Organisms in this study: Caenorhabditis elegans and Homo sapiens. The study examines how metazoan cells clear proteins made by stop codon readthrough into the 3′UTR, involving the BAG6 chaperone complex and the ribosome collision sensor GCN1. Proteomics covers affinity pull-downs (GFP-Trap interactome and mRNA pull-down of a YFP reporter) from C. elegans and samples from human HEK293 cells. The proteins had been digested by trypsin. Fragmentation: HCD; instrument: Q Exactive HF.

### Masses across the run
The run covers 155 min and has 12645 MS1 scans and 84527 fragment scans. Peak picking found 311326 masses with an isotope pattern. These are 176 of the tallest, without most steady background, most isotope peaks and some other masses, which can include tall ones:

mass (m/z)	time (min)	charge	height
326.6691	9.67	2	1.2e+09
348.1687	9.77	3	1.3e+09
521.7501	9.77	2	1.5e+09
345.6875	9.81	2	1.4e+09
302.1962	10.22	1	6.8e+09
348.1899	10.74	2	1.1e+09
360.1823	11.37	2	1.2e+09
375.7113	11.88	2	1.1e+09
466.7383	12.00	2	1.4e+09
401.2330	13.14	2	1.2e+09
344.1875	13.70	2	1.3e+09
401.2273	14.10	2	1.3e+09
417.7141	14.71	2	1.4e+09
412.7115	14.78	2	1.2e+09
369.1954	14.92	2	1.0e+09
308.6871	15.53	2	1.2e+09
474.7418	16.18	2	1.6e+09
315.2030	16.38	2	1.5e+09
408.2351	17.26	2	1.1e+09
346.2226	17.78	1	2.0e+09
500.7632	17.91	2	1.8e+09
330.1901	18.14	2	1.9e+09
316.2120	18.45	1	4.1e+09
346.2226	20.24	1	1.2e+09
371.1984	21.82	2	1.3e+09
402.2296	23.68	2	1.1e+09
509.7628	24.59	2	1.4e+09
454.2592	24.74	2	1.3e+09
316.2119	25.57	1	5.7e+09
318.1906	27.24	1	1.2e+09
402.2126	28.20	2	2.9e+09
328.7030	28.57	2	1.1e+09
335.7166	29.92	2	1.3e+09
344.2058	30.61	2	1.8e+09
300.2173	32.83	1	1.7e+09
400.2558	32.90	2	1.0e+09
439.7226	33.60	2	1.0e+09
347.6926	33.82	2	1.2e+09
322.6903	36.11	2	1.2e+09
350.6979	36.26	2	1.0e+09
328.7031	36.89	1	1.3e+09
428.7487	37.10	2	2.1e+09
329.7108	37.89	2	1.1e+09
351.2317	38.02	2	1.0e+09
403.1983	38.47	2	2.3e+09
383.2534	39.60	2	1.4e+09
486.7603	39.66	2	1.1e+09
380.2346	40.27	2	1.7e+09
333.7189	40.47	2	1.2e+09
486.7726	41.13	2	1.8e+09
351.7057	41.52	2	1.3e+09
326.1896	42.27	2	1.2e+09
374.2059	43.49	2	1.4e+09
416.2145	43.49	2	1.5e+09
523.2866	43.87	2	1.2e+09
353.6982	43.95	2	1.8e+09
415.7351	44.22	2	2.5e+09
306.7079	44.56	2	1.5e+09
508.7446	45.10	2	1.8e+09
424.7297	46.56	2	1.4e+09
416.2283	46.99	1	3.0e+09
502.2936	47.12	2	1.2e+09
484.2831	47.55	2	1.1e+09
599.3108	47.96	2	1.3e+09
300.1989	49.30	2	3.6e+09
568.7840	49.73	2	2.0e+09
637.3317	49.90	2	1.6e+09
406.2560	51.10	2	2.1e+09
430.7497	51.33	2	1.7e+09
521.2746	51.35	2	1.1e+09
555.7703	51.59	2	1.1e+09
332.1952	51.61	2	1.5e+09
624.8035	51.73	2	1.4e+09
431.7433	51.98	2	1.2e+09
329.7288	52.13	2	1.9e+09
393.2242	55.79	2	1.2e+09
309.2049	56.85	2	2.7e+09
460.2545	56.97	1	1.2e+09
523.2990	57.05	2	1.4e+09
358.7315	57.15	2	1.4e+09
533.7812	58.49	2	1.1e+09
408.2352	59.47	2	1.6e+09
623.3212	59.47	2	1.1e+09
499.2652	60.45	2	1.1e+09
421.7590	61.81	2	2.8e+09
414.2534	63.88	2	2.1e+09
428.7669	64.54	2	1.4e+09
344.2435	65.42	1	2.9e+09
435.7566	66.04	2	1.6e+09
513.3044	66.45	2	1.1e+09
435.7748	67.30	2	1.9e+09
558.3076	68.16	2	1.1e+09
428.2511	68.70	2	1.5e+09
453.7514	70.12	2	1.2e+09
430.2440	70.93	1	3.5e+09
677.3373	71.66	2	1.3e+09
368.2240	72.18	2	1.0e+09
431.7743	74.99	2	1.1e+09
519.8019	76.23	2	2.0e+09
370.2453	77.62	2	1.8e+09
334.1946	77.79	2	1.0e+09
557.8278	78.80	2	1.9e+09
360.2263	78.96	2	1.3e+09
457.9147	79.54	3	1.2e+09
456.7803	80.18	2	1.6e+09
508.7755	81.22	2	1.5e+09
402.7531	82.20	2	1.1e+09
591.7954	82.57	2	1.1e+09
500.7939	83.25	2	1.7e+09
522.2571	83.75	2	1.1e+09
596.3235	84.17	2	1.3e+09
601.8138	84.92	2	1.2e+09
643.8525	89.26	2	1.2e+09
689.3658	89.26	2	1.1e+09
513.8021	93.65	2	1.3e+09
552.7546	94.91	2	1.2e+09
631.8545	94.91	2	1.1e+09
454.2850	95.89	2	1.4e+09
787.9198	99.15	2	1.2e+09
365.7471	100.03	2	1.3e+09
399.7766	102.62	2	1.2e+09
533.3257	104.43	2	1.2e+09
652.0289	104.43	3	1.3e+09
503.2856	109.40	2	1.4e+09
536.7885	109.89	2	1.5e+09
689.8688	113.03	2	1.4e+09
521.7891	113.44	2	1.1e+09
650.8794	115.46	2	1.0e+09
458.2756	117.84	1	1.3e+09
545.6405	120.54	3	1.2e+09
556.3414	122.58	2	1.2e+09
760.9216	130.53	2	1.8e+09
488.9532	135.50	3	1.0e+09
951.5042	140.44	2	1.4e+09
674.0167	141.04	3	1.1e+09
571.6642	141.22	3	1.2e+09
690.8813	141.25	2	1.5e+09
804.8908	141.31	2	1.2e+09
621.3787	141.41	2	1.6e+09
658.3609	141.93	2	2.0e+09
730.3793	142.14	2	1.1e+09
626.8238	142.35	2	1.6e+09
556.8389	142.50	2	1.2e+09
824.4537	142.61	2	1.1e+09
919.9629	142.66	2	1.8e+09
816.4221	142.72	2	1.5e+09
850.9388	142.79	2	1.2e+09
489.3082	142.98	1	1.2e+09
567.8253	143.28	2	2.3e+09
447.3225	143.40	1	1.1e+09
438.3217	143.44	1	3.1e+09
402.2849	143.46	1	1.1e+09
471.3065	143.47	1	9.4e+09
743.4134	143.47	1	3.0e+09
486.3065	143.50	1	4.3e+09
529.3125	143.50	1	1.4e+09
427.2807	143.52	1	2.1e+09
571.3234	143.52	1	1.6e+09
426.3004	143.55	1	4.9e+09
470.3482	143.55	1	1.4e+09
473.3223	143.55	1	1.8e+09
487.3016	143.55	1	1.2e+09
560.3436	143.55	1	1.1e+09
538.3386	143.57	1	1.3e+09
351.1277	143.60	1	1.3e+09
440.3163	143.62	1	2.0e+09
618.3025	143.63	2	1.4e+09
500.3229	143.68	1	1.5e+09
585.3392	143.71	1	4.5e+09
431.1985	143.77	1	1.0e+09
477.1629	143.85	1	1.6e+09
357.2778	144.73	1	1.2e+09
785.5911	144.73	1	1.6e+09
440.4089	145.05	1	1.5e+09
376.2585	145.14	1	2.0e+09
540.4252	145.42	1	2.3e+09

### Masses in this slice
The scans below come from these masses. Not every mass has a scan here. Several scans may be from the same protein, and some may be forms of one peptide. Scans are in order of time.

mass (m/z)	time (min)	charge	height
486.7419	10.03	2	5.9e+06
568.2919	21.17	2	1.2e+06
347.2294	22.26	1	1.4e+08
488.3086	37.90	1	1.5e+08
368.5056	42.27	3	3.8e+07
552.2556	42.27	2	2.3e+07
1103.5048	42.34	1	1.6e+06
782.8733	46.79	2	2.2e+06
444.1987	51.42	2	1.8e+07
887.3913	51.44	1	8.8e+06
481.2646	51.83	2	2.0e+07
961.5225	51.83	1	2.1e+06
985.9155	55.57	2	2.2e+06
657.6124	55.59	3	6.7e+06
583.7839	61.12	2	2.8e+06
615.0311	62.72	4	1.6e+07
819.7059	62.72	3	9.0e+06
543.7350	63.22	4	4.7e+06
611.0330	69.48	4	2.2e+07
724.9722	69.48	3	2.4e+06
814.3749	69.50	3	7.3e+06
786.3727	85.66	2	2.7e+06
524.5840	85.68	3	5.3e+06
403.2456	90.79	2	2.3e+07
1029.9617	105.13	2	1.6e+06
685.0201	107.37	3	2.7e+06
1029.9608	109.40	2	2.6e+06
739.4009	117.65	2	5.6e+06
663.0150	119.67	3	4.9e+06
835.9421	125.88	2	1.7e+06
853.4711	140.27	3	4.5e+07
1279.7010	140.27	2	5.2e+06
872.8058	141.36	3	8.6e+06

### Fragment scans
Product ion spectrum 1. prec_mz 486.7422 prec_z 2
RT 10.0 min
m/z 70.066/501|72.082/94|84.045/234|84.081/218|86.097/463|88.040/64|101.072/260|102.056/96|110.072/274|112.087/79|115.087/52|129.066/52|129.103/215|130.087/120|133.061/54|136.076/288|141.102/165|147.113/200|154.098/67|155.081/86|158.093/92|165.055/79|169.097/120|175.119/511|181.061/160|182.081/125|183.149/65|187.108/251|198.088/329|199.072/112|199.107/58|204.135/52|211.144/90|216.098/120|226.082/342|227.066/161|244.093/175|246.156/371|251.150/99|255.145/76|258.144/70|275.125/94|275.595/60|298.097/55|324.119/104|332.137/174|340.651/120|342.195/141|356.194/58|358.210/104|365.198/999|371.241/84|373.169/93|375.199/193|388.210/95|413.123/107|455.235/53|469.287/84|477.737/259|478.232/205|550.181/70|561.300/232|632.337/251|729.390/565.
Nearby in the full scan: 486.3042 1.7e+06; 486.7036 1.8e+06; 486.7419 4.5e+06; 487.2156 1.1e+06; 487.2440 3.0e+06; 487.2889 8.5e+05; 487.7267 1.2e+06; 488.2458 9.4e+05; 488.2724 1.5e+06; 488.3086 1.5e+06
What each peak is: 175.119 y1; 246.156 y2; 375.199 y3; 561.300 y4; 632.337 y5; 729.390 y6; 365.198 y6²⁺; 244.093 b2; 158.093 y1-NH3; 356.194 y6-H2O²⁺; 226.082 b2-H2O; 227.066 b2-NH3; 324.119 b3-NH3; 101.072 a1; 216.098 a2; 477.737 p-H2O²⁺; 478.232 p-NH3²⁺; 141.102 int. PA-CO; 169.097 int. PA; 258.144 int. AK(+58.01); 70.066 imm(P); 84.045 imm(E-H2O); 88.040 imm(D); 102.056 imm(E); 112.087 imm(R-NH3)
Peptide call: QDPAK(+58.01)EAR (more likely than not)
Source protein: Elongation factor 1-alpha (eef-1A.1, P53013), if the peptide is right

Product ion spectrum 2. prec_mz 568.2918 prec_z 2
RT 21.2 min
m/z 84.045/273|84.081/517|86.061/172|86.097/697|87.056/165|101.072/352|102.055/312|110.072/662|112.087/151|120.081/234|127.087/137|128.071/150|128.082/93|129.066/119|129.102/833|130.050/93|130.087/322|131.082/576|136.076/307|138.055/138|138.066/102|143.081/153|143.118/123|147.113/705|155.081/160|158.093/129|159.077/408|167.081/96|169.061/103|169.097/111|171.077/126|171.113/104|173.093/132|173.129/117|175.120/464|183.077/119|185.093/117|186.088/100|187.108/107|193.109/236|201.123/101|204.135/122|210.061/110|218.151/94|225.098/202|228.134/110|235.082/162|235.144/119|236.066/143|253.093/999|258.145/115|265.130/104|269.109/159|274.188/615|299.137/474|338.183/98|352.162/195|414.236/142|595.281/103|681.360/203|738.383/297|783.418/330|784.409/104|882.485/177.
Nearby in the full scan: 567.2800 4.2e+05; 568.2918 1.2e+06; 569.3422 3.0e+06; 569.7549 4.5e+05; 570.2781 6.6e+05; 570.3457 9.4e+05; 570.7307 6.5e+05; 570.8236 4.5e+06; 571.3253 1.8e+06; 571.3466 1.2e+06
What each peak is: 175.120 y1; 274.188 y2; 783.418 y7; 882.485 y8; 253.093 b2; 352.162 b3; 158.093 y1-NH3; 235.082 b2-H2O; 225.098 a2; 258.145 int. SGL; 86.097 imm(L/I); 110.072 imm(H); 112.087 imm(R-NH3)
Peptide call: DHVSGLHDVR as its M+1 isotope (less likely)
Source protein: Xylosylprotein 4-beta-galactosyltransferase (sqv-3, P34548), if the peptide is right

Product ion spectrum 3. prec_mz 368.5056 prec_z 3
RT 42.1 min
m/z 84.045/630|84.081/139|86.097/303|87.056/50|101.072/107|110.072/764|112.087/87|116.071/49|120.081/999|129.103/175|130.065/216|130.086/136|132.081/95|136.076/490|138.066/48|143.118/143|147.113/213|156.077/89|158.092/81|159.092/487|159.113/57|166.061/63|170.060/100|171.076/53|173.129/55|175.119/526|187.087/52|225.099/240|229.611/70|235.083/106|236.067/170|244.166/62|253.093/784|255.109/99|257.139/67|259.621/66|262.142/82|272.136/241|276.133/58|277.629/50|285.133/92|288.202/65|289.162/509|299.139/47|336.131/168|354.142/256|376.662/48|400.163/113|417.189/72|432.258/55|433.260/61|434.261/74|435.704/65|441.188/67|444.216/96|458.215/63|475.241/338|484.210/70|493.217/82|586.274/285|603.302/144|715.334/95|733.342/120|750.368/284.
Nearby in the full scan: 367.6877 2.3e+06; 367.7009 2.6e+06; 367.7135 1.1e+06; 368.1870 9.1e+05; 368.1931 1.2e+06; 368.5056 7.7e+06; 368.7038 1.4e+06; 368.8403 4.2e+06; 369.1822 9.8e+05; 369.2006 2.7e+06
What each peak is: 175.119 y1; 289.162 y2; 475.241 y3; 603.302 y4; 750.368 y5; 444.216 y6²⁺; 354.142 b3; 158.092 y1-NH3; 272.136 y2-NH3; 458.215 y3-NH3; 229.611 y3-NH3²⁺; 586.274 y4-NH3; 733.342 y5-NH3; 435.704 y6-NH3²⁺; 493.217 y7-NH3²⁺; 336.131 b3-H2O; 225.099 int. DH-CO; 253.093 int. DH; 257.139 int. HF-CO; 276.133 int. FQ; 285.133 int. HF; 400.163 int. DHF; 84.045 imm(Q-NH3); 87.056 imm(N); 101.072 imm(Q); 110.072 imm(H); 112.087 imm(R-NH3); 120.081 imm(F); 159.092 imm(W)
Peptide call: TDHFQWNR (almost certain)
Source protein: NADH dehydrogenase [ubiquinone] iron-sulfur protein 5 (nduf-5, Q9N3D9)

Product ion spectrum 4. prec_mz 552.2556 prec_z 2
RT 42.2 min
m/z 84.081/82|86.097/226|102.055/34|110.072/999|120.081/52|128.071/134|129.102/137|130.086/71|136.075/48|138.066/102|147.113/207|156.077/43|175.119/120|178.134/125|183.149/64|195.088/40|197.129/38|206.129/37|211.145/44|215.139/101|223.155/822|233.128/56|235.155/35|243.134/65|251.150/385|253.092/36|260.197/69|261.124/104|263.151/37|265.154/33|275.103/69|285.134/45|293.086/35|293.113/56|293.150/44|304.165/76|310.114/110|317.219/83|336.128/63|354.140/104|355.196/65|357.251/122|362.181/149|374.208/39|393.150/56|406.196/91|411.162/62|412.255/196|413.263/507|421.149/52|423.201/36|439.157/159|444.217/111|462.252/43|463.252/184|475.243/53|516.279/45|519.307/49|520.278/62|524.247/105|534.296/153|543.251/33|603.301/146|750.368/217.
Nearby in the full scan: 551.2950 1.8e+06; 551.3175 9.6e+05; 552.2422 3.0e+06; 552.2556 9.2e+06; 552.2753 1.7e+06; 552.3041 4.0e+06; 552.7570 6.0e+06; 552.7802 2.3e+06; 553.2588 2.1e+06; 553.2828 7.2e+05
Same neutral mass as scan 3, at another charge and at about the same time. Recurring here: scan 3's b3, y1, y3, y4, y5 and y6²⁺.
What each peak is: 175.119 y1; 475.243 y3; 603.301 y4; 750.368 y5; 444.217 y6²⁺; 354.140 b3; 336.128 b3-H2O; 543.251 p-H2O²⁺; 110.072 imm(H); 120.081 imm(F)
Peptide call: TDHFQWNR (almost certain)
Source protein: NADH dehydrogenase [ubiquinone] iron-sulfur protein 5 (nduf-5, Q9N3D9)

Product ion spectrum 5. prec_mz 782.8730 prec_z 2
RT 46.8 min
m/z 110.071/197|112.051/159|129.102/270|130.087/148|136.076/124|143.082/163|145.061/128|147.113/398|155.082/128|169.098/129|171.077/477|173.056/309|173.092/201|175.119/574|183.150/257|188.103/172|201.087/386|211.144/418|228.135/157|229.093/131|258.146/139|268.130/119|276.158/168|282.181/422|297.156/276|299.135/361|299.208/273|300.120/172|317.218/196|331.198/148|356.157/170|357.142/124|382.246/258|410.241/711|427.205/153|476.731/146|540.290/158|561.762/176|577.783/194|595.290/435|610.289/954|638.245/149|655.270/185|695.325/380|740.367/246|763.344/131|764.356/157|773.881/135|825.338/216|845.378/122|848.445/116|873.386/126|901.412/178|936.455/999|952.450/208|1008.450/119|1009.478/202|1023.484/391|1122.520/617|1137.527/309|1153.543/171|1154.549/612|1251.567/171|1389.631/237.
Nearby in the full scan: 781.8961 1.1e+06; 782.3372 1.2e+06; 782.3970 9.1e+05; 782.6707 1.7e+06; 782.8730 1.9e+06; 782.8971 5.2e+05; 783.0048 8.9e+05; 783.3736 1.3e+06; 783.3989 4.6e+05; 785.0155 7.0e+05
What each peak is: 175.119 y1; 936.455 y8; 1023.484 y9; 1137.527 y10; 1251.567 y11; 201.087 b2; 173.092 a2
Peptide call: EALNNSPSQSSFQR (highly likely)
Source protein: Na(+)/H(+) exchanger protein 7 (pbo-4, G5EBK1)

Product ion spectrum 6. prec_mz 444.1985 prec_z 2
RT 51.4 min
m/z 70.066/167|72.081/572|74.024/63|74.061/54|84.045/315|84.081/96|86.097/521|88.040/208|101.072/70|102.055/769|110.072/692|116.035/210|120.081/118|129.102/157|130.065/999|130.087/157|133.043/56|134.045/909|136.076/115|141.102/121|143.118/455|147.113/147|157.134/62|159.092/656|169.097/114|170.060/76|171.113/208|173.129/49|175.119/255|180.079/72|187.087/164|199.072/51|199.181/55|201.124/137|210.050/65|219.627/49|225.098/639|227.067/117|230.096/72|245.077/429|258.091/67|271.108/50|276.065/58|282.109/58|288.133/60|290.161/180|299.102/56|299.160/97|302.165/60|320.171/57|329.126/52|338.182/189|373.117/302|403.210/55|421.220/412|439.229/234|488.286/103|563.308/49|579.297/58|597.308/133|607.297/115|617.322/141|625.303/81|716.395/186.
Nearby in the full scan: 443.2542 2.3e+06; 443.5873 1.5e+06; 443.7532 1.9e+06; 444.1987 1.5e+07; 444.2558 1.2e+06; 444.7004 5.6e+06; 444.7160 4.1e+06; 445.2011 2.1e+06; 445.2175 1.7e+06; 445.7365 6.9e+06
What each peak is: 134.045 y1; 225.098 b2; 338.182 b3; 439.229 b4; 116.035 y1-H2O; 245.077 y2-H2O; 320.171 b3-H2O; 421.220 b4-H2O; 607.297 b5-H2O; 74.061 imm(T); 84.045 imm(E-H2O); 86.097 imm(L/I); 88.040 imm(D); 102.055 imm(E); 110.072 imm(H); 159.092 imm(W)
Peptide call: HSLTWED (almost certain)
Source protein: Ground-like domain-containing protein (grl-16, H2L083)

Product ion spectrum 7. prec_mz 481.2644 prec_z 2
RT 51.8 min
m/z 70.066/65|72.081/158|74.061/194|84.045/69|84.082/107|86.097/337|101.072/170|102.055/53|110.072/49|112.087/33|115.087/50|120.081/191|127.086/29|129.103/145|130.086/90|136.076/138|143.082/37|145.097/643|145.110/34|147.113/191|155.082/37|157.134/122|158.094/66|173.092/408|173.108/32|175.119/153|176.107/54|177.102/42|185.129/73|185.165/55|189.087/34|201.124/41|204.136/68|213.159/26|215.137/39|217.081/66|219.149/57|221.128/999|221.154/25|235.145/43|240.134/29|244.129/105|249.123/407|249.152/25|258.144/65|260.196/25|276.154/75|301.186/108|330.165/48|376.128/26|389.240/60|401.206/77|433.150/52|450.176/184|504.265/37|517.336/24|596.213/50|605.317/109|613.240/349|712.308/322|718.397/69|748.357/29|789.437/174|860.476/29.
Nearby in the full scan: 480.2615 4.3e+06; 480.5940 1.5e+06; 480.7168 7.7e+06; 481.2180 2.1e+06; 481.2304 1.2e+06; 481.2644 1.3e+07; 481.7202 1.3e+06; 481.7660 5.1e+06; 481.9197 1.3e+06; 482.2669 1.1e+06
What each peak is: 147.113 y1; 276.154 y2; 389.240 y3; 504.265 y4; 605.317 y5; 718.397 y6; 789.437 y7; 860.476 y8; 173.092 b2; 244.129 b3; 129.103 y1-H2O; 130.086 y1-NH3; 258.144 y2-H2O; 155.082 b2-H2O; 74.061 a1; 145.097 a2; 330.165 int. LTD; 401.206 int. ALTD; 84.045 imm(E-H2O); 84.082 imm(K-NH3); 86.097 imm(L/I); 102.055 imm(E)
Peptide call: TAALTDIEK (almost certain)
Source protein: Uncharacterized protein C48B4.6 (C48B4.6, P34360)

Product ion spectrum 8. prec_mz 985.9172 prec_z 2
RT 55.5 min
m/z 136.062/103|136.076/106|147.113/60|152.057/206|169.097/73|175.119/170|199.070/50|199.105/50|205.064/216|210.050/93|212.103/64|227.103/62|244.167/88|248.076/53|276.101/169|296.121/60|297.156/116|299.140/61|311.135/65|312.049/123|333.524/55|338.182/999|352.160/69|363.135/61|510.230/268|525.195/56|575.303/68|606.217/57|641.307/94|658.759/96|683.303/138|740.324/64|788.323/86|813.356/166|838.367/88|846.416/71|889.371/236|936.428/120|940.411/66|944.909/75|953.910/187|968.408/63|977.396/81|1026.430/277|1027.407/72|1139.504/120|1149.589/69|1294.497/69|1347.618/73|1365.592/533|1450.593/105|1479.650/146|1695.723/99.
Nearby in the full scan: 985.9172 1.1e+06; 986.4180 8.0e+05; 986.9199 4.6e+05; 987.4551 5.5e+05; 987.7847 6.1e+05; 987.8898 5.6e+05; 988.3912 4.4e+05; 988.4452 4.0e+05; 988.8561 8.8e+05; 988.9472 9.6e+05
What each peak is: 175.119 y1; 338.182 y2; 510.230 y4; 788.323 y6; 889.371 y7; 1026.430 y8; 1139.504 y9; 1365.592 y11; 683.303 y11²⁺; 1479.650 y12; 740.324 y12²⁺; 1695.723 y14; 205.064 b2; 276.101 b3; 363.135 b4; 606.217 b6; 1347.618 y11-H2O; 212.103 b3-CH4SO; 953.910 p-CH4SO²⁺; 977.396 p-NH3²⁺; 227.103 int. PE; 136.076 imm(Y)
Peptide call: M(+15.99)GASENPELHTYDGDYR (almost certain)
Source protein: Probable NADH dehydrogenase [ubiquinone] 1 beta subcomplex subunit 2, mitochondrial (ndub-2, Q20412)

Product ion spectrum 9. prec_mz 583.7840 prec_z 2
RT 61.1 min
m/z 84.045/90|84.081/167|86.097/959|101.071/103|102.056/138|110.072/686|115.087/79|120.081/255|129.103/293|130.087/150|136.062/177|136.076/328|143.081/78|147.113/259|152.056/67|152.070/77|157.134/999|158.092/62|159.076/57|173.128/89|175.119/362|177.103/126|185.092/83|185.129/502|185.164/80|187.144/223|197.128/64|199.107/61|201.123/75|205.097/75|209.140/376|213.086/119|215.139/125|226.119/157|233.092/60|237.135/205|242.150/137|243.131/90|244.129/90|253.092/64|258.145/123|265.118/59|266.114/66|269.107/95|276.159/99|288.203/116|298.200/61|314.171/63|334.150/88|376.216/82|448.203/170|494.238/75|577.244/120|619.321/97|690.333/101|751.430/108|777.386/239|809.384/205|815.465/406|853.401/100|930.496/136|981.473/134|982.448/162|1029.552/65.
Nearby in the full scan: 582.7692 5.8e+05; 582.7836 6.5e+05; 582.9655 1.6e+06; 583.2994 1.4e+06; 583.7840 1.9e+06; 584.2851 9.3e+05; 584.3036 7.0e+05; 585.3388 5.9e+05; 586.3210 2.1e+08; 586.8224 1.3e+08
What each peak is: 147.113 y1; 276.159 y2; 448.203 y4; 577.244 y5; 690.333 y6; 853.401 y7; 982.448 y8; 185.129 b2; 314.171 b3; 129.103 y1-H2O; 130.087 y1-NH3; 258.145 y2-H2O; 157.134 a2; 84.045 imm(E-H2O); 84.081 imm(K-NH3); 86.097 imm(L/I); 102.056 imm(E); 136.076 imm(Y)
Peptide call: AIEYLEGDEK (almost certain)
Source protein: Regulator of microtubule dynamics protein 1 (sup-35, Q9XWK6)

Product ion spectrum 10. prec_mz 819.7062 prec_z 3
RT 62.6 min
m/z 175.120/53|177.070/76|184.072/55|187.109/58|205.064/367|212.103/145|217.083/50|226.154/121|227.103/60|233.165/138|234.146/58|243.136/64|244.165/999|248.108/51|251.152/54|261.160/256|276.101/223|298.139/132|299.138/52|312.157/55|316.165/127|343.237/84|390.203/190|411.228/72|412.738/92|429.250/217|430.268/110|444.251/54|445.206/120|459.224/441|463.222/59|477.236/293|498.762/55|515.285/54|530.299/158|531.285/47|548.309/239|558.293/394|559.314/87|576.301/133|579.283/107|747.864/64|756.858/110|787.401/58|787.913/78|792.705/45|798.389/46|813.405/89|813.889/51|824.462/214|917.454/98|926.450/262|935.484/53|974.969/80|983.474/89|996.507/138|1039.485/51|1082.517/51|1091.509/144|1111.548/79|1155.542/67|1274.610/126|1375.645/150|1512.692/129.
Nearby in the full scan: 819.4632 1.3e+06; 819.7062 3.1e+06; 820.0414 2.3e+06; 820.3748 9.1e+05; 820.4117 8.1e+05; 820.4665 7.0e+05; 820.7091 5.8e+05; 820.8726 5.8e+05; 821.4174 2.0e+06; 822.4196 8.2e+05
Relative to scan 8, the neutral mass is about 486.28 Da heavier. Recurring here: scan 8's b2 and b3. Shifted by that mass: that scan's y2 to 824.462 (y7 here), y4 to 996.507 (y9 here), y6 to 1274.610 (y11 here), y7 to 1375.645 (y12 here), y8 to 1512.692 (y13 here).
What each peak is: 234.146 y2; 824.462 y7; 412.738 y7²⁺; 996.507 y9; 498.762 y9²⁺; 1111.548 y10; 1274.610 y11; 1375.645 y12; 1512.692 y13; 756.858 y13²⁺; 813.405 y14²⁺; 926.450 y16²⁺; 983.474 y17²⁺; 1091.509 y19²⁺; 1155.542 y21²⁺; 205.064 b2; 276.101 b3; 430.268 y4-H2O; 747.864 y13-H2O²⁺; 917.454 y16-H2O²⁺; 974.969 y17-NH3²⁺; 1039.485 y18-NH3²⁺; 1082.517 y19-H2O²⁺; 212.103 b3-CH4SO; 299.138 b4-CH4SO; 177.070 a2; 248.108 a3
Peptide call: M(+15.99)GASENPELHTYDGDYRGTISK (almost certain)
Source protein: Probable NADH dehydrogenase [ubiquinone] 1 beta subcomplex subunit 2, mitochondrial (ndub-2, Q20412)

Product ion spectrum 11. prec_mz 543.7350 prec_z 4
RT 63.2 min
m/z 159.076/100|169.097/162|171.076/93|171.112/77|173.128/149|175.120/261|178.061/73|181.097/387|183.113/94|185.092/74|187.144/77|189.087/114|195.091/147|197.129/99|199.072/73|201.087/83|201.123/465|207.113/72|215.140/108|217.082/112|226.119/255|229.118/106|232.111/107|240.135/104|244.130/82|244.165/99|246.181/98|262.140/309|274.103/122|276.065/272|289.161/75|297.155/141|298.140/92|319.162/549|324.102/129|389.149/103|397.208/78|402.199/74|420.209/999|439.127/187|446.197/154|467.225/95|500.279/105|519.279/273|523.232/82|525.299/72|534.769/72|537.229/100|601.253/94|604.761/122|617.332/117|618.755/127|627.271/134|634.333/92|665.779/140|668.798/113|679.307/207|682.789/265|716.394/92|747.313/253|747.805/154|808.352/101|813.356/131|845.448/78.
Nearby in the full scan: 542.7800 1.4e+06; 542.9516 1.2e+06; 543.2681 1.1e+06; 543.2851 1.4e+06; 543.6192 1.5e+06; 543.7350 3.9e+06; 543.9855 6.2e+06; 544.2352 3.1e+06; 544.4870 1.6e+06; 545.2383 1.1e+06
What each peak is: 262.140 y2; 319.162 y3; 420.209 y4; 519.279 y5; 679.307 y6; 808.352 y7; 324.102 b2; 439.127 b3; 618.755 b9²⁺; 682.789 b10²⁺; 747.313 b11²⁺; 244.130 y2-H2O; 402.199 y4-H2O; 668.798 y11-H2O²⁺; 274.103 int. TGD; 389.149 int. C(+57.02)DL
Peptide call: YC(+57.02)DLEHRDFQEC(+57.02)VTGDK (almost certain)
Source protein: NADH dehydrogenase [ubiquinone] iron-sulfur protein 5 (nduf-5, Q9N3D9)

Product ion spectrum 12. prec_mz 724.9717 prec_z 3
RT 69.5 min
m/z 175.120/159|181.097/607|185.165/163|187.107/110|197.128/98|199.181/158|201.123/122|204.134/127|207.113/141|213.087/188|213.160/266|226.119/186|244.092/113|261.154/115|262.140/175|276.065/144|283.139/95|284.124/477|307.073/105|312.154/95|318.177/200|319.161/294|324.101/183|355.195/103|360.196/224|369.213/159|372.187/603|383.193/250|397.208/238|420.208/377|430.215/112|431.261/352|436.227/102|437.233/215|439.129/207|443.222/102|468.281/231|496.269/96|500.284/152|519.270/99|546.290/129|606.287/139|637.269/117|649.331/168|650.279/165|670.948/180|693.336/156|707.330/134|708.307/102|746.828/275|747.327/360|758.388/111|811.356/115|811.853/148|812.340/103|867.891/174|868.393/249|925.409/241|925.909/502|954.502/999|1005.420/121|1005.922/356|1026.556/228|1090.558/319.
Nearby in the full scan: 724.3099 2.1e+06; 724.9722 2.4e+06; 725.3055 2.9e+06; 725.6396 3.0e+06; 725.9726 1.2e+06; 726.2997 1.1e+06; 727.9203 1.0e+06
Compared with scan 11, the neutral mass is about 0.98 Da heavier. Shared peaks include scan 11's b2, b3, y2, y3 and y4.
What each peak is: 262.140 y2; 319.161 y3; 420.208 y4; 746.828 y12²⁺; 811.356 y13²⁺; 867.891 y14²⁺; 925.409 y15²⁺; 1005.420 y16²⁺; 324.101 b2; 439.129 b3; 747.327 y12²⁺ isotope; 811.853 y13²⁺ isotope; 868.393 y14²⁺ isotope; 925.909 y15²⁺ isotope
Peptide call: YC(+57.02)DLEHRDFQ(+0.98)EC(+57.02)VTGDK (more likely than not); alternatively YC(+57.02)DLEHR(+0.98)DFQEC(+57.02)VTGDK (less likely)
Positional isomers that this scan does not fully resolve.
Source protein: NADH dehydrogenase [ubiquinone] iron-sulfur protein 5 (nduf-5, Q9N3D9)

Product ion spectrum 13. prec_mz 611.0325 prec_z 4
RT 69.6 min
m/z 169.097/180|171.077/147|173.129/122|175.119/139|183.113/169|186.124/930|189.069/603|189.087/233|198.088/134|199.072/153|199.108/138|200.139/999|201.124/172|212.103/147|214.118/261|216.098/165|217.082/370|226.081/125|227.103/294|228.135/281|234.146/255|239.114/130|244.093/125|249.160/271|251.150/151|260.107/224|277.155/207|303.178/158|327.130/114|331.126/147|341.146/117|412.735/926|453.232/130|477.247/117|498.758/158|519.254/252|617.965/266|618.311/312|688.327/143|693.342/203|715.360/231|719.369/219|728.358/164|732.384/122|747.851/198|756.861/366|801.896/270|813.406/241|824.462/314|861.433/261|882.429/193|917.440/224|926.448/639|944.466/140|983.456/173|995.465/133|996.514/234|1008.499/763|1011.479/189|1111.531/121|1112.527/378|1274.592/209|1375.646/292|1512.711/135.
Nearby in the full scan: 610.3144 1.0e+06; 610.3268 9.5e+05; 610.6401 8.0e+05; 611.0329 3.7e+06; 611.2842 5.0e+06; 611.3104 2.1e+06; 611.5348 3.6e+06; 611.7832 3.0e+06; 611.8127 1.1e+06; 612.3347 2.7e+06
Relative to scan 10, the neutral mass is about 16.00 Da lighter. Recurring here: that scan's y10, y11, y12, y13, y13²⁺, y14²⁺, y16²⁺ and y17²⁺. Shifted by that mass: scan 10's b2 to 189.069, b3 to 260.107.
What each peak is: 234.146 y2; 824.462 y7; 412.735 y7²⁺; 996.514 y9; 498.758 y9²⁺; 1111.531 y10; 1274.592 y11; 1375.646 y12; 688.327 y12²⁺; 1512.711 y13; 756.861 y13²⁺; 813.406 y14²⁺; 926.448 y16²⁺; 617.965 y16³⁺; 983.456 y17²⁺; 189.069 b2; 260.107 b3; 747.851 y13-H2O²⁺; 917.440 y16-H2O²⁺; 198.088 int. GAS-H2O; 216.098 int. GAS; 331.126 int. SEN; 341.146 int. ENP; 477.247 int. PELH
Peptide call: MGASENPELHTYDGDYRGTISK (almost certain)
Source protein: Probable NADH dehydrogenase [ubiquinone] 1 beta subcomplex subunit 2, mitochondrial (ndub-2, Q20412)
Probably co-isolated: NIFASGKTEYTVSEQR, 3+, precursor 610.64. Ions: 175.119 y1; 228.135 b2; 303.178 y2; 519.254 y4; 719.369 y6; 882.429 y7; 1011.479 y8; 1112.527 y9

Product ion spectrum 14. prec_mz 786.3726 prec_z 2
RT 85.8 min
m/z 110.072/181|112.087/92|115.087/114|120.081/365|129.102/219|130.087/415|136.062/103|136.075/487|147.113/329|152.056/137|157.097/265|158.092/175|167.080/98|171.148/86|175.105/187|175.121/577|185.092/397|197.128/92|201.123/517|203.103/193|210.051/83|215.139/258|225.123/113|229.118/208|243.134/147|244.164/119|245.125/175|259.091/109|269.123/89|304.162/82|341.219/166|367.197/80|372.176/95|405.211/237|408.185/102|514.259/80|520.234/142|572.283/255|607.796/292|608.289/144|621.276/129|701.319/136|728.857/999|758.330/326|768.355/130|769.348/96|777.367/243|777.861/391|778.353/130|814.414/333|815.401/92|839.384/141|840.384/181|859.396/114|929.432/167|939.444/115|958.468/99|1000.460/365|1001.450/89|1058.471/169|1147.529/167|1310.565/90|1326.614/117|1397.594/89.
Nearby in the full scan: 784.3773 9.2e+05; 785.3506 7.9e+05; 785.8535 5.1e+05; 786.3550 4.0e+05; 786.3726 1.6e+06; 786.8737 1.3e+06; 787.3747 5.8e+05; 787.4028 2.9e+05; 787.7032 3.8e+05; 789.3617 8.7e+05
What each peak is: 175.121 y1; 572.283 y4; 701.319 y5; 814.414 y6; 929.432 y7; 1058.471 y8; 607.796 y9²⁺; 728.857 y11²⁺; 229.118 b2; 514.259 b4; 758.330 b6; 1000.460 b8; 1147.529 b9; 1310.565 b10; 1397.594 b11; 158.092 y1-NH3; 245.125 y2-NH3; 408.185 y3-NH3; 1326.614 y10-NH3; 201.123 a2; 777.367 p-H2O²⁺; 777.861 p-NH3²⁺; 215.139 int. IE-CO; 225.123 int. IE-H2O; 243.134 int. IE; 112.087 imm(R-NH3); 120.081 imm(F); 136.075 imm(Y)
Peptide call: DIEREDIEFYSR (almost certain)
Source protein: T-complex protein 1 subunit delta (cct-4, P47208)

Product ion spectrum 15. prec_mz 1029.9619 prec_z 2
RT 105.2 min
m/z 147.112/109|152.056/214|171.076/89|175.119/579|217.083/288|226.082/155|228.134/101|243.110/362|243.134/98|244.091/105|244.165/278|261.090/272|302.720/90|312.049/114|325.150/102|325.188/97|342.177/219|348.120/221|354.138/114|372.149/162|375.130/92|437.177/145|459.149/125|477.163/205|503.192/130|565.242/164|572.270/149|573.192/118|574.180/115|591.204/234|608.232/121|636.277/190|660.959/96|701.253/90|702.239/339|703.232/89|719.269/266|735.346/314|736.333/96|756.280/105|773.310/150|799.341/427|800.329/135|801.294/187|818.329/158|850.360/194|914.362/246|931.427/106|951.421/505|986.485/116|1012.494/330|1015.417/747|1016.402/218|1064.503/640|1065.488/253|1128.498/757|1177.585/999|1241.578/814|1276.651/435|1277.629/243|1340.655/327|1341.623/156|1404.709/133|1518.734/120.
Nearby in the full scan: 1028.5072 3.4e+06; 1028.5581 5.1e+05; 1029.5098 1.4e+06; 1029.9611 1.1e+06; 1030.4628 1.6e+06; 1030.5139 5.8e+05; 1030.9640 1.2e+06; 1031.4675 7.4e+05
What each peak is: 175.119 y1; 437.177 y3; 565.242 y4; 636.277 y5; 799.341 y6; 914.362 y7; 1015.417 y8; 1128.498 y9; 1241.578 y10; 1340.655 y11; 217.083 b2; 348.120 b3; 477.163 b4; 591.204 b5; 719.269 b6; 818.329 b7; 931.427 b8; 735.346 y6-CH4SO; 951.421 y8-CH4SO; 1064.503 y9-CH4SO; 1177.585 y10-CH4SO; 1276.651 y11-CH4SO; 1404.709 y12-CH4SO; 459.149 b4-H2O; 573.192 b5-H2O; 574.180 b5-NH3; 701.253 b6-H2O; 702.239 b6-NH3; 800.329 b7-H2O; 801.294 b7-NH3; 226.082 int. EN-H2O; 228.134 int. QV; 243.110 int. NQ; 244.091 int. EN; 261.090 int. ME; 342.177 int. NQV; 354.138 int. ENQ-H2O; 372.149 int. ENQ; 375.130 int. MEN; 503.192 int. MENQ
Peptide call: TDMENQVIITDYAQM(+15.99)DR (almost certain)
Source protein: T-complex protein 1 subunit delta (cct-4, P47208)

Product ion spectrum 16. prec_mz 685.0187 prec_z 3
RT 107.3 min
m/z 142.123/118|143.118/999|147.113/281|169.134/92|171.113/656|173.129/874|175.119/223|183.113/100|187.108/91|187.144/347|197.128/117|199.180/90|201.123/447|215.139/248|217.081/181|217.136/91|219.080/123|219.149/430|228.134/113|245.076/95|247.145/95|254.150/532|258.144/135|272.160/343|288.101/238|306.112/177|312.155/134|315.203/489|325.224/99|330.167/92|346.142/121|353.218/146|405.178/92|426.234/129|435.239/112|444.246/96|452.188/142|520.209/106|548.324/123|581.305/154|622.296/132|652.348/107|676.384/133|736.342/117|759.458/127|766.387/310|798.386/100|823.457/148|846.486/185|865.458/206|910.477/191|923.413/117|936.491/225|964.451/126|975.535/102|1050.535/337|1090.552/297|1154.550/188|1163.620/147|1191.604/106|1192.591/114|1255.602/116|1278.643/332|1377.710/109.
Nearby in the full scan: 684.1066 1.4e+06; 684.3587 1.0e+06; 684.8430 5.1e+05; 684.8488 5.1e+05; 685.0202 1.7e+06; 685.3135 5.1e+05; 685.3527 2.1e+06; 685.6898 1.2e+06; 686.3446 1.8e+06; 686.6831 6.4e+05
What each peak is: 147.113 y1; 315.203 y3; 444.246 y4; 581.305 y5; 652.348 y6; 766.387 y7; 865.458 y8; 936.491 y9; 1050.535 y10; 1163.620 y11; 1278.643 y12; 1377.710 y13; 171.113 b2; 272.160 b3; 201.123 y2-NH3; 426.234 y4-H2O; 254.150 b3-H2O; 353.218 b4-H2O; 143.118 a2; 187.108 int. VS; 219.080 int. SM; 228.134 int. LN; 288.101 int. SSM-H2O; 306.112 int. SSM; 346.142 int. MVD; 405.178 int. VSSM; 452.188 int. NAHE
Peptide call: AVTVSSMVDLNAVNAHEPAK (almost certain)
Source protein: Arrestin C-terminal-like domain-containing protein (arrd-14, O17983)

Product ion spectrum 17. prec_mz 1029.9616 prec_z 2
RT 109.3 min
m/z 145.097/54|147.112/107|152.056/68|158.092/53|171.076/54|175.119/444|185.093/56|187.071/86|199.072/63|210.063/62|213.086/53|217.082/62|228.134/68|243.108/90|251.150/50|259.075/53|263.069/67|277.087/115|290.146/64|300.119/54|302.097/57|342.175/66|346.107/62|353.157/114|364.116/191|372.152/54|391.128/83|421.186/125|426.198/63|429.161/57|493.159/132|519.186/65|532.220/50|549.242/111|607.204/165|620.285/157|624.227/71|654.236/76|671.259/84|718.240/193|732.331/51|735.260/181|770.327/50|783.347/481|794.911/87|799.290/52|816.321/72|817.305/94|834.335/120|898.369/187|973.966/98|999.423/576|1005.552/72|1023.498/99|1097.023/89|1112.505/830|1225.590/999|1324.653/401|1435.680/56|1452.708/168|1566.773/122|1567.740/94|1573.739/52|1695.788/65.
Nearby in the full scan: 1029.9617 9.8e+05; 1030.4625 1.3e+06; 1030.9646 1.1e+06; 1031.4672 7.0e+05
What each peak is: 175.119 y1; 290.146 y2; 421.186 y3; 549.242 y4; 620.285 y5; 783.347 y6; 898.369 y7; 999.423 y8; 1112.505 y9; 1225.590 y10; 1324.653 y11; 1452.708 y12; 1566.773 y13; 1695.788 y14; 217.082 b2; 364.116 b3; 493.159 b4; 607.204 b5; 735.260 b6; 834.335 b7; 158.092 y1-NH3; 532.220 y4-NH3; 1435.680 y12-NH3; 199.072 b2-H2O; 300.119 b3-CH4SO; 346.107 b3-H2O; 429.161 b4-CH4SO; 671.259 b6-CH4SO; 718.240 b6-NH3; 770.327 b7-CH4SO; 816.321 b7-H2O; 817.305 b7-NH3; 228.134 int. QV; 243.108 int. NQ; 259.075 int. M(+15.99)E-H2O; 263.069 int. DM(+15.99); 277.087 int. M(+15.99)E; 342.175 int. NQV; 372.152 int. ENQ; 391.128 int. M(+15.99)EN; 519.186 int. M(+15.99)ENQ
Peptide call: TDM(+15.99)ENQVIITDYAQMDR (almost certain)
Source protein: T-complex protein 1 subunit delta (cct-4, P47208)

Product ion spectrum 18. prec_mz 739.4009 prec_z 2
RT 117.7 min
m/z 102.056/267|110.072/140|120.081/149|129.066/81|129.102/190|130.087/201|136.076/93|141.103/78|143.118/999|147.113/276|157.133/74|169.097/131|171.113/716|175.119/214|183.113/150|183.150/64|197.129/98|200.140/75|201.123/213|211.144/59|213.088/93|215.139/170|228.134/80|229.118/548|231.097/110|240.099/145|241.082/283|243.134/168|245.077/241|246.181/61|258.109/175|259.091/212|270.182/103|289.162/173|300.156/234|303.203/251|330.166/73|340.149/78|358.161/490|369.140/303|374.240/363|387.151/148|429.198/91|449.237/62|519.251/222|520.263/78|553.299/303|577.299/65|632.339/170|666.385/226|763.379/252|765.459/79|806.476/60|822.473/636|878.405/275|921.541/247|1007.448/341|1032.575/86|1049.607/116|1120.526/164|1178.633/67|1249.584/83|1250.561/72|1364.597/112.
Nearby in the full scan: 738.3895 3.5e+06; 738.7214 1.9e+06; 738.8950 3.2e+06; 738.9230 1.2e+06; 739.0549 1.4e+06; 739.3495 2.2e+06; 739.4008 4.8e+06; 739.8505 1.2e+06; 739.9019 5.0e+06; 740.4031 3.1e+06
What each peak is: 147.113 y1; 921.541 y7; 1049.607 y8; 1178.633 y9; 171.113 b2; 300.156 b3; 429.198 b4; 129.102 y1-H2O; 130.087 y1-NH3; 1032.575 y8-NH3; 143.118 a2; 340.149 int. VEE-H2O; 358.161 int. VEE; 369.140 int. EEQ-H2O; 387.151 int. EEQ; 102.056 imm(E); 136.076 imm(Y)
Peptide call: AVEEQIEYLQKK (highly likely)
Source protein: E3 ubiquitin-protein ligase BRE1A (RNF20, Q5VTR2, Homo sapiens)

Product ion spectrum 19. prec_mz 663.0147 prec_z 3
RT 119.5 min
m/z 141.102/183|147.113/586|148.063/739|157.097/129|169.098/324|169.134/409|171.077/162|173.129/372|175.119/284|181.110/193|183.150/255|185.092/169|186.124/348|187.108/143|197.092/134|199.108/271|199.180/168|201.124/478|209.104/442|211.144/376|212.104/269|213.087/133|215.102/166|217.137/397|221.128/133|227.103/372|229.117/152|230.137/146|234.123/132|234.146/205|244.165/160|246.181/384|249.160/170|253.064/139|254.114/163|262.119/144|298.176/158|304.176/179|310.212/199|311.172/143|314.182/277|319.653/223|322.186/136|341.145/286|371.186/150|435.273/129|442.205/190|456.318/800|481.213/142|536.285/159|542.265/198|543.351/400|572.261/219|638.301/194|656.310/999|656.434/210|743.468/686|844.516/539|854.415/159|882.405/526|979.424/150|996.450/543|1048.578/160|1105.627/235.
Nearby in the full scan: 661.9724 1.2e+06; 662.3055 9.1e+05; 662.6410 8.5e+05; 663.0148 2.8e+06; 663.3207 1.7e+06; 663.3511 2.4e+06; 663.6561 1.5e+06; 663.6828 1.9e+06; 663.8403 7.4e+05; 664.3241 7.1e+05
What each peak is: 147.113 y1; 246.181 y2; 456.318 y4; 543.351 y5; 656.434 y6; 743.468 y7; 844.516 y8; 1105.627 y10; 215.102 b2; 542.265 b5; 656.310 b6; 882.405 b8; 996.450 b9; 572.261 b10²⁺; 197.092 b2-H2O; 254.114 b3-H2O; 638.301 b6-H2O; 319.653 b6-H2O²⁺; 979.424 b9-NH3; 187.108 a2; 854.415 a8; 157.097 int. SP-CO; 173.129 int. SL-CO; 183.150 int. PI-CO; 185.092 int. SP; 199.108 int. PE-CO; 201.124 int. SL; 211.144 int. PI; 212.104 int. NP; 227.103 int. PE; 234.123 int. NF-CO; 262.119 int. NF; 298.176 int. LSP; 310.212 int. PIV; 341.145 int. NPE
Peptide call: (+42.01)-ATGNRNPENFTSLSPIVK (almost certain)
Source protein: NADH dehydrogenase [ubiquinone] iron-sulfur protein 5 (nduf-5, Q9N3D9)

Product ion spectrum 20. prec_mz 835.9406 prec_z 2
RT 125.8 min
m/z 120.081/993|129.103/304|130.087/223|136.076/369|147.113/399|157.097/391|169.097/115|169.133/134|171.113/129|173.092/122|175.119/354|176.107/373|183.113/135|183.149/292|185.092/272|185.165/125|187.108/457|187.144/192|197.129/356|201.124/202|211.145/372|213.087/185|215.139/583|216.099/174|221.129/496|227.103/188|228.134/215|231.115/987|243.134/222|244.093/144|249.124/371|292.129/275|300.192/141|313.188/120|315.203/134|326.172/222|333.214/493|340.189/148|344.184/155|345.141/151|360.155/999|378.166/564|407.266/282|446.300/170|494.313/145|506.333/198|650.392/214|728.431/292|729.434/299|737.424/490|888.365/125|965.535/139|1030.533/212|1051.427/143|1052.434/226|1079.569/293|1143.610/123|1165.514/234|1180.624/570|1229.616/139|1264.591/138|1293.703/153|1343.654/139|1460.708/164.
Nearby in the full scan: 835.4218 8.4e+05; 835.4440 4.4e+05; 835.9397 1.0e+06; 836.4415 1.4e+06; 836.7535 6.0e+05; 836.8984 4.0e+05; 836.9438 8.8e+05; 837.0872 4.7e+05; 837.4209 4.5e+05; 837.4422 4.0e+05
What each peak is: 147.113 y1; 333.214 y2; 446.300 y3; 650.392 y5; 737.424 y6; 965.535 y8; 1079.569 y9; 1180.624 y10; 1293.703 y11; 249.124 b2; 378.166 b3; 129.103 y1-H2O; 130.087 y1-NH3; 315.203 y2-H2O; 231.115 b2-H2O; 360.155 b3-H2O; 221.129 a2; 169.097 int. VS-H2O; 187.108 int. VS; 187.144 int. IT-CO; 197.129 int. IT-H2O; 215.139 int. IT; 216.099 int. TN; 243.134 int. EI; 244.093 int. NE; 292.129 int. SGF; 300.192 int. IK(+58.01); 326.172 int. TEI-H2O; 344.184 int. TEI; 345.141 int. TNE; 120.081 imm(F)
Peptide call: FTEITNEVSGFIK(+58.01)K (more likely than not)
Source protein: Elongation factor 1-alpha (eef-1A.1, P53013), if the peptide is right

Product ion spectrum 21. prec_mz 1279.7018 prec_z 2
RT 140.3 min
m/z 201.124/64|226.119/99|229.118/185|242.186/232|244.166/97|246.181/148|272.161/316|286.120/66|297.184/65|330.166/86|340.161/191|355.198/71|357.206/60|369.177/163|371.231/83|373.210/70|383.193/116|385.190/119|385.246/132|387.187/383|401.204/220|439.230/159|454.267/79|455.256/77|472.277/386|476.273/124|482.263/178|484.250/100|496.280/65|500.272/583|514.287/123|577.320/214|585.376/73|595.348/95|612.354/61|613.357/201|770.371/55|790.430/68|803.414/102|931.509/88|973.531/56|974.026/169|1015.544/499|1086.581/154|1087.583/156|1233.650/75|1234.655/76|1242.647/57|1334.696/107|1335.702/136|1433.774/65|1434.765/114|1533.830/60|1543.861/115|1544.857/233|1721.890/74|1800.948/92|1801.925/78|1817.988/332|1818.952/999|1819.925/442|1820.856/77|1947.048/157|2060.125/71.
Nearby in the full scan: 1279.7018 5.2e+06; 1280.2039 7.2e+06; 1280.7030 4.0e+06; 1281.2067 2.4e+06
What each peak is: 246.181 y2; 476.273 y4; 577.320 y5; 790.430 y7; 1015.544 y9; 1086.581 y10; 1233.650 y11; 1334.696 y12; 1433.774 y13; 973.531 y18²⁺; 229.118 b2; 330.166 b3; 387.187 b4; 500.272 b5; 613.357 b6; 1543.861 b15; 369.177 b4-H2O; 482.263 b5-H2O; 595.348 b6-H2O; 201.124 a2; 472.277 a5; 272.161 int. TGI; 286.120 int. PGM; 340.161 int. PQN; 385.190 int. PGMV; 385.246 int. TGII; 401.204 int. ETGI; 439.230 int. PQNV; 1087.583 y10 isotope; 1234.655 y11 isotope; 1335.702 y12 isotope
Peptide call: VETGIIKPGMVVTFAPQNVTTEVK (almost certain)
Source protein: Elongation factor 1-alpha (eef-1A.1, P53013)

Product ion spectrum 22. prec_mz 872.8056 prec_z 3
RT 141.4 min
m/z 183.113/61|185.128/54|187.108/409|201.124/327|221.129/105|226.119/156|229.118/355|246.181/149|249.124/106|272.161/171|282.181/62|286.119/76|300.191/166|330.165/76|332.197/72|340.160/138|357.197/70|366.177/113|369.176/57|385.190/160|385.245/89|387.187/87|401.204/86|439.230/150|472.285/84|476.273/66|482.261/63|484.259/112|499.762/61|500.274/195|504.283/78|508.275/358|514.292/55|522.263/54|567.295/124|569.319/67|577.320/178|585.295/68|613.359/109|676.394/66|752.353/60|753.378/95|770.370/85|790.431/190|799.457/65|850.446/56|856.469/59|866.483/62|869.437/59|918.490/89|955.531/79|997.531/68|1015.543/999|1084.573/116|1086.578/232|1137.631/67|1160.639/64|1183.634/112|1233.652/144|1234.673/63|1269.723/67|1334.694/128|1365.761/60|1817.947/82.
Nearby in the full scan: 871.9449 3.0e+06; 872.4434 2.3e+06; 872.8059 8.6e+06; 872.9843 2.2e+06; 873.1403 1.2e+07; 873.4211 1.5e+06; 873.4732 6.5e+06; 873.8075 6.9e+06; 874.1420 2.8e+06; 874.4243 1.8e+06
Compared with scan 21, this peptide measures about 58.01 Da heavier. Recurring here: that scan's y2, y4, y5, y7, y9, y10, y11 and y12.
What each peak is: 246.181 y2; 476.273 y4; 577.320 y5; 676.394 y6; 790.431 y7; 918.490 y8; 1015.543 y9; 508.275 y9²⁺; 1086.578 y10; 1233.652 y11; 1334.694 y12; 1817.947 y17; 229.118 b2; 330.165 b3; 387.187 b4; 500.274 b5; 613.359 b6; 799.457 b7; 1084.573 b10; 1183.634 b11; 997.531 y9-H2O; 499.762 y9-NH3²⁺; 369.176 b4-H2O; 482.261 b5-H2O; 201.124 a2; 221.129 int. TF-CO; 226.119 int. PQ; 249.124 int. TF; 272.161 int. TGI; 300.191 int. IK(+58.01); 340.160 int. PQN; 385.190 int. PGMV; 385.245 int. TGII; 401.204 int. ETGI; 439.230 int. PQNV; 484.259 int. PGMVV
Peptide call: VETGIIK(+58.01)PGMVVTFAPQNVTTEVK (more likely than not)
Source protein: Elongation factor 1-alpha (eef-1A.1, P53013), if the peptide is right

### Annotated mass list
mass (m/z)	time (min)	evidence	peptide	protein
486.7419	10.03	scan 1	QDPAK(+58.01)EAR (uncertain)	eef-1A.1, if the peptide is right
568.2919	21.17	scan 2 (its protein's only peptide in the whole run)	DHVSGLHDVR as its M+1 isotope (only a guess)	sqv-3, if the peptide is right (rests on one peptide)
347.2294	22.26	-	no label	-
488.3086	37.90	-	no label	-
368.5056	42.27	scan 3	TDHFQWNR	nduf-5
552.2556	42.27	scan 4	TDHFQWNR	nduf-5
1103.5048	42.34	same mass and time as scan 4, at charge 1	TDHFQWNR	nduf-5
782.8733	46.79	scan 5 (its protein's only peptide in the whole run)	EALNNSPSQSSFQR	pbo-4 (rests on one peptide)
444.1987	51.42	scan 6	HSLTWED	grl-16
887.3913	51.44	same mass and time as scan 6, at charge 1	HSLTWED	grl-16
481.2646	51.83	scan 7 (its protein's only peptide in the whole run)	TAALTDIEK	C48B4.6 (rests on one peptide)
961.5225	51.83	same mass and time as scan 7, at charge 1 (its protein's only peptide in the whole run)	TAALTDIEK	C48B4.6 (rests on one peptide)
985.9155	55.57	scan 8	M(+15.99)GASENPELHTYDGDYR	ndub-2
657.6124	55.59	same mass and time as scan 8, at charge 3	M(+15.99)GASENPELHTYDGDYR	ndub-2
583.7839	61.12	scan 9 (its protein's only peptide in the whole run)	AIEYLEGDEK	sup-35 (rests on one peptide)
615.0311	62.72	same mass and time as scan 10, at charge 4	M(+15.99)GASENPELHTYDGDYRGTISK	ndub-2
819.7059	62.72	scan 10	M(+15.99)GASENPELHTYDGDYRGTISK	ndub-2
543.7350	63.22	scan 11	YC(+57.02)DLEHRDFQEC(+57.02)VTGDK	nduf-5
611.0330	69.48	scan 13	MGASENPELHTYDGDYRGTISK	ndub-2
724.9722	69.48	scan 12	YC(+57.02)DLEHRDFQ(+0.98)EC(+57.02)VTGDK (site uncertain)	nduf-5
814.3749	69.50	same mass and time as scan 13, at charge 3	MGASENPELHTYDGDYRGTISK	ndub-2
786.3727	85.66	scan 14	DIEREDIEFYSR	cct-4
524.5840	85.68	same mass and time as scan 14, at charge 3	DIEREDIEFYSR	cct-4
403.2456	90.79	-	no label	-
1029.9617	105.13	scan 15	TDMENQVIITDYAQM(+15.99)DR	cct-4
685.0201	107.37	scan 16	AVTVSSMVDLNAVNAHEPAK	arrd-14
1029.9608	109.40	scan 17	TDM(+15.99)ENQVIITDYAQMDR	cct-4
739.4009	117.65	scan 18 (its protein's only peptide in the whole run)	AVEEQIEYLQKK	RNF20 (rests on one peptide)
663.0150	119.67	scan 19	(+42.01)-ATGNRNPENFTSLSPIVK	nduf-5
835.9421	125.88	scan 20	FTEITNEVSGFIK(+58.01)K (uncertain)	eef-1A.1, if the peptide is right
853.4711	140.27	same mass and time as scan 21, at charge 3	VETGIIKPGMVVTFAPQNVTTEVK	eef-1A.1
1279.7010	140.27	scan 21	VETGIIKPGMVVTFAPQNVTTEVK	eef-1A.1
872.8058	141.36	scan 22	VETGIIK(+58.01)PGMVVTFAPQNVTTEVK (uncertain)	eef-1A.1, if the peptide is right

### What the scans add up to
- Scans 3, 4, 11, 12 and 19: 3 peptides of NADH dehydrogenase [ubiquinone] iron-sulfur protein 5 (nduf-5, Q9N3D9). These scans cover residues 2-19, 59-75 and 112-119 of its 121 residues.
- Scans 8, 10 and 13: 2 peptides of Probable NADH dehydrogenase [ubiquinone] 1 beta subcomplex subunit 2, mitochondrial (ndub-2, Q20412). These scans cover residues 51-72 of its 160 residues.
- Scans 14, 15 and 17: 2 peptides of T-complex protein 1 subunit delta (cct-4, P47208). These scans cover residues 258-274 and 327-338 of its 540 residues.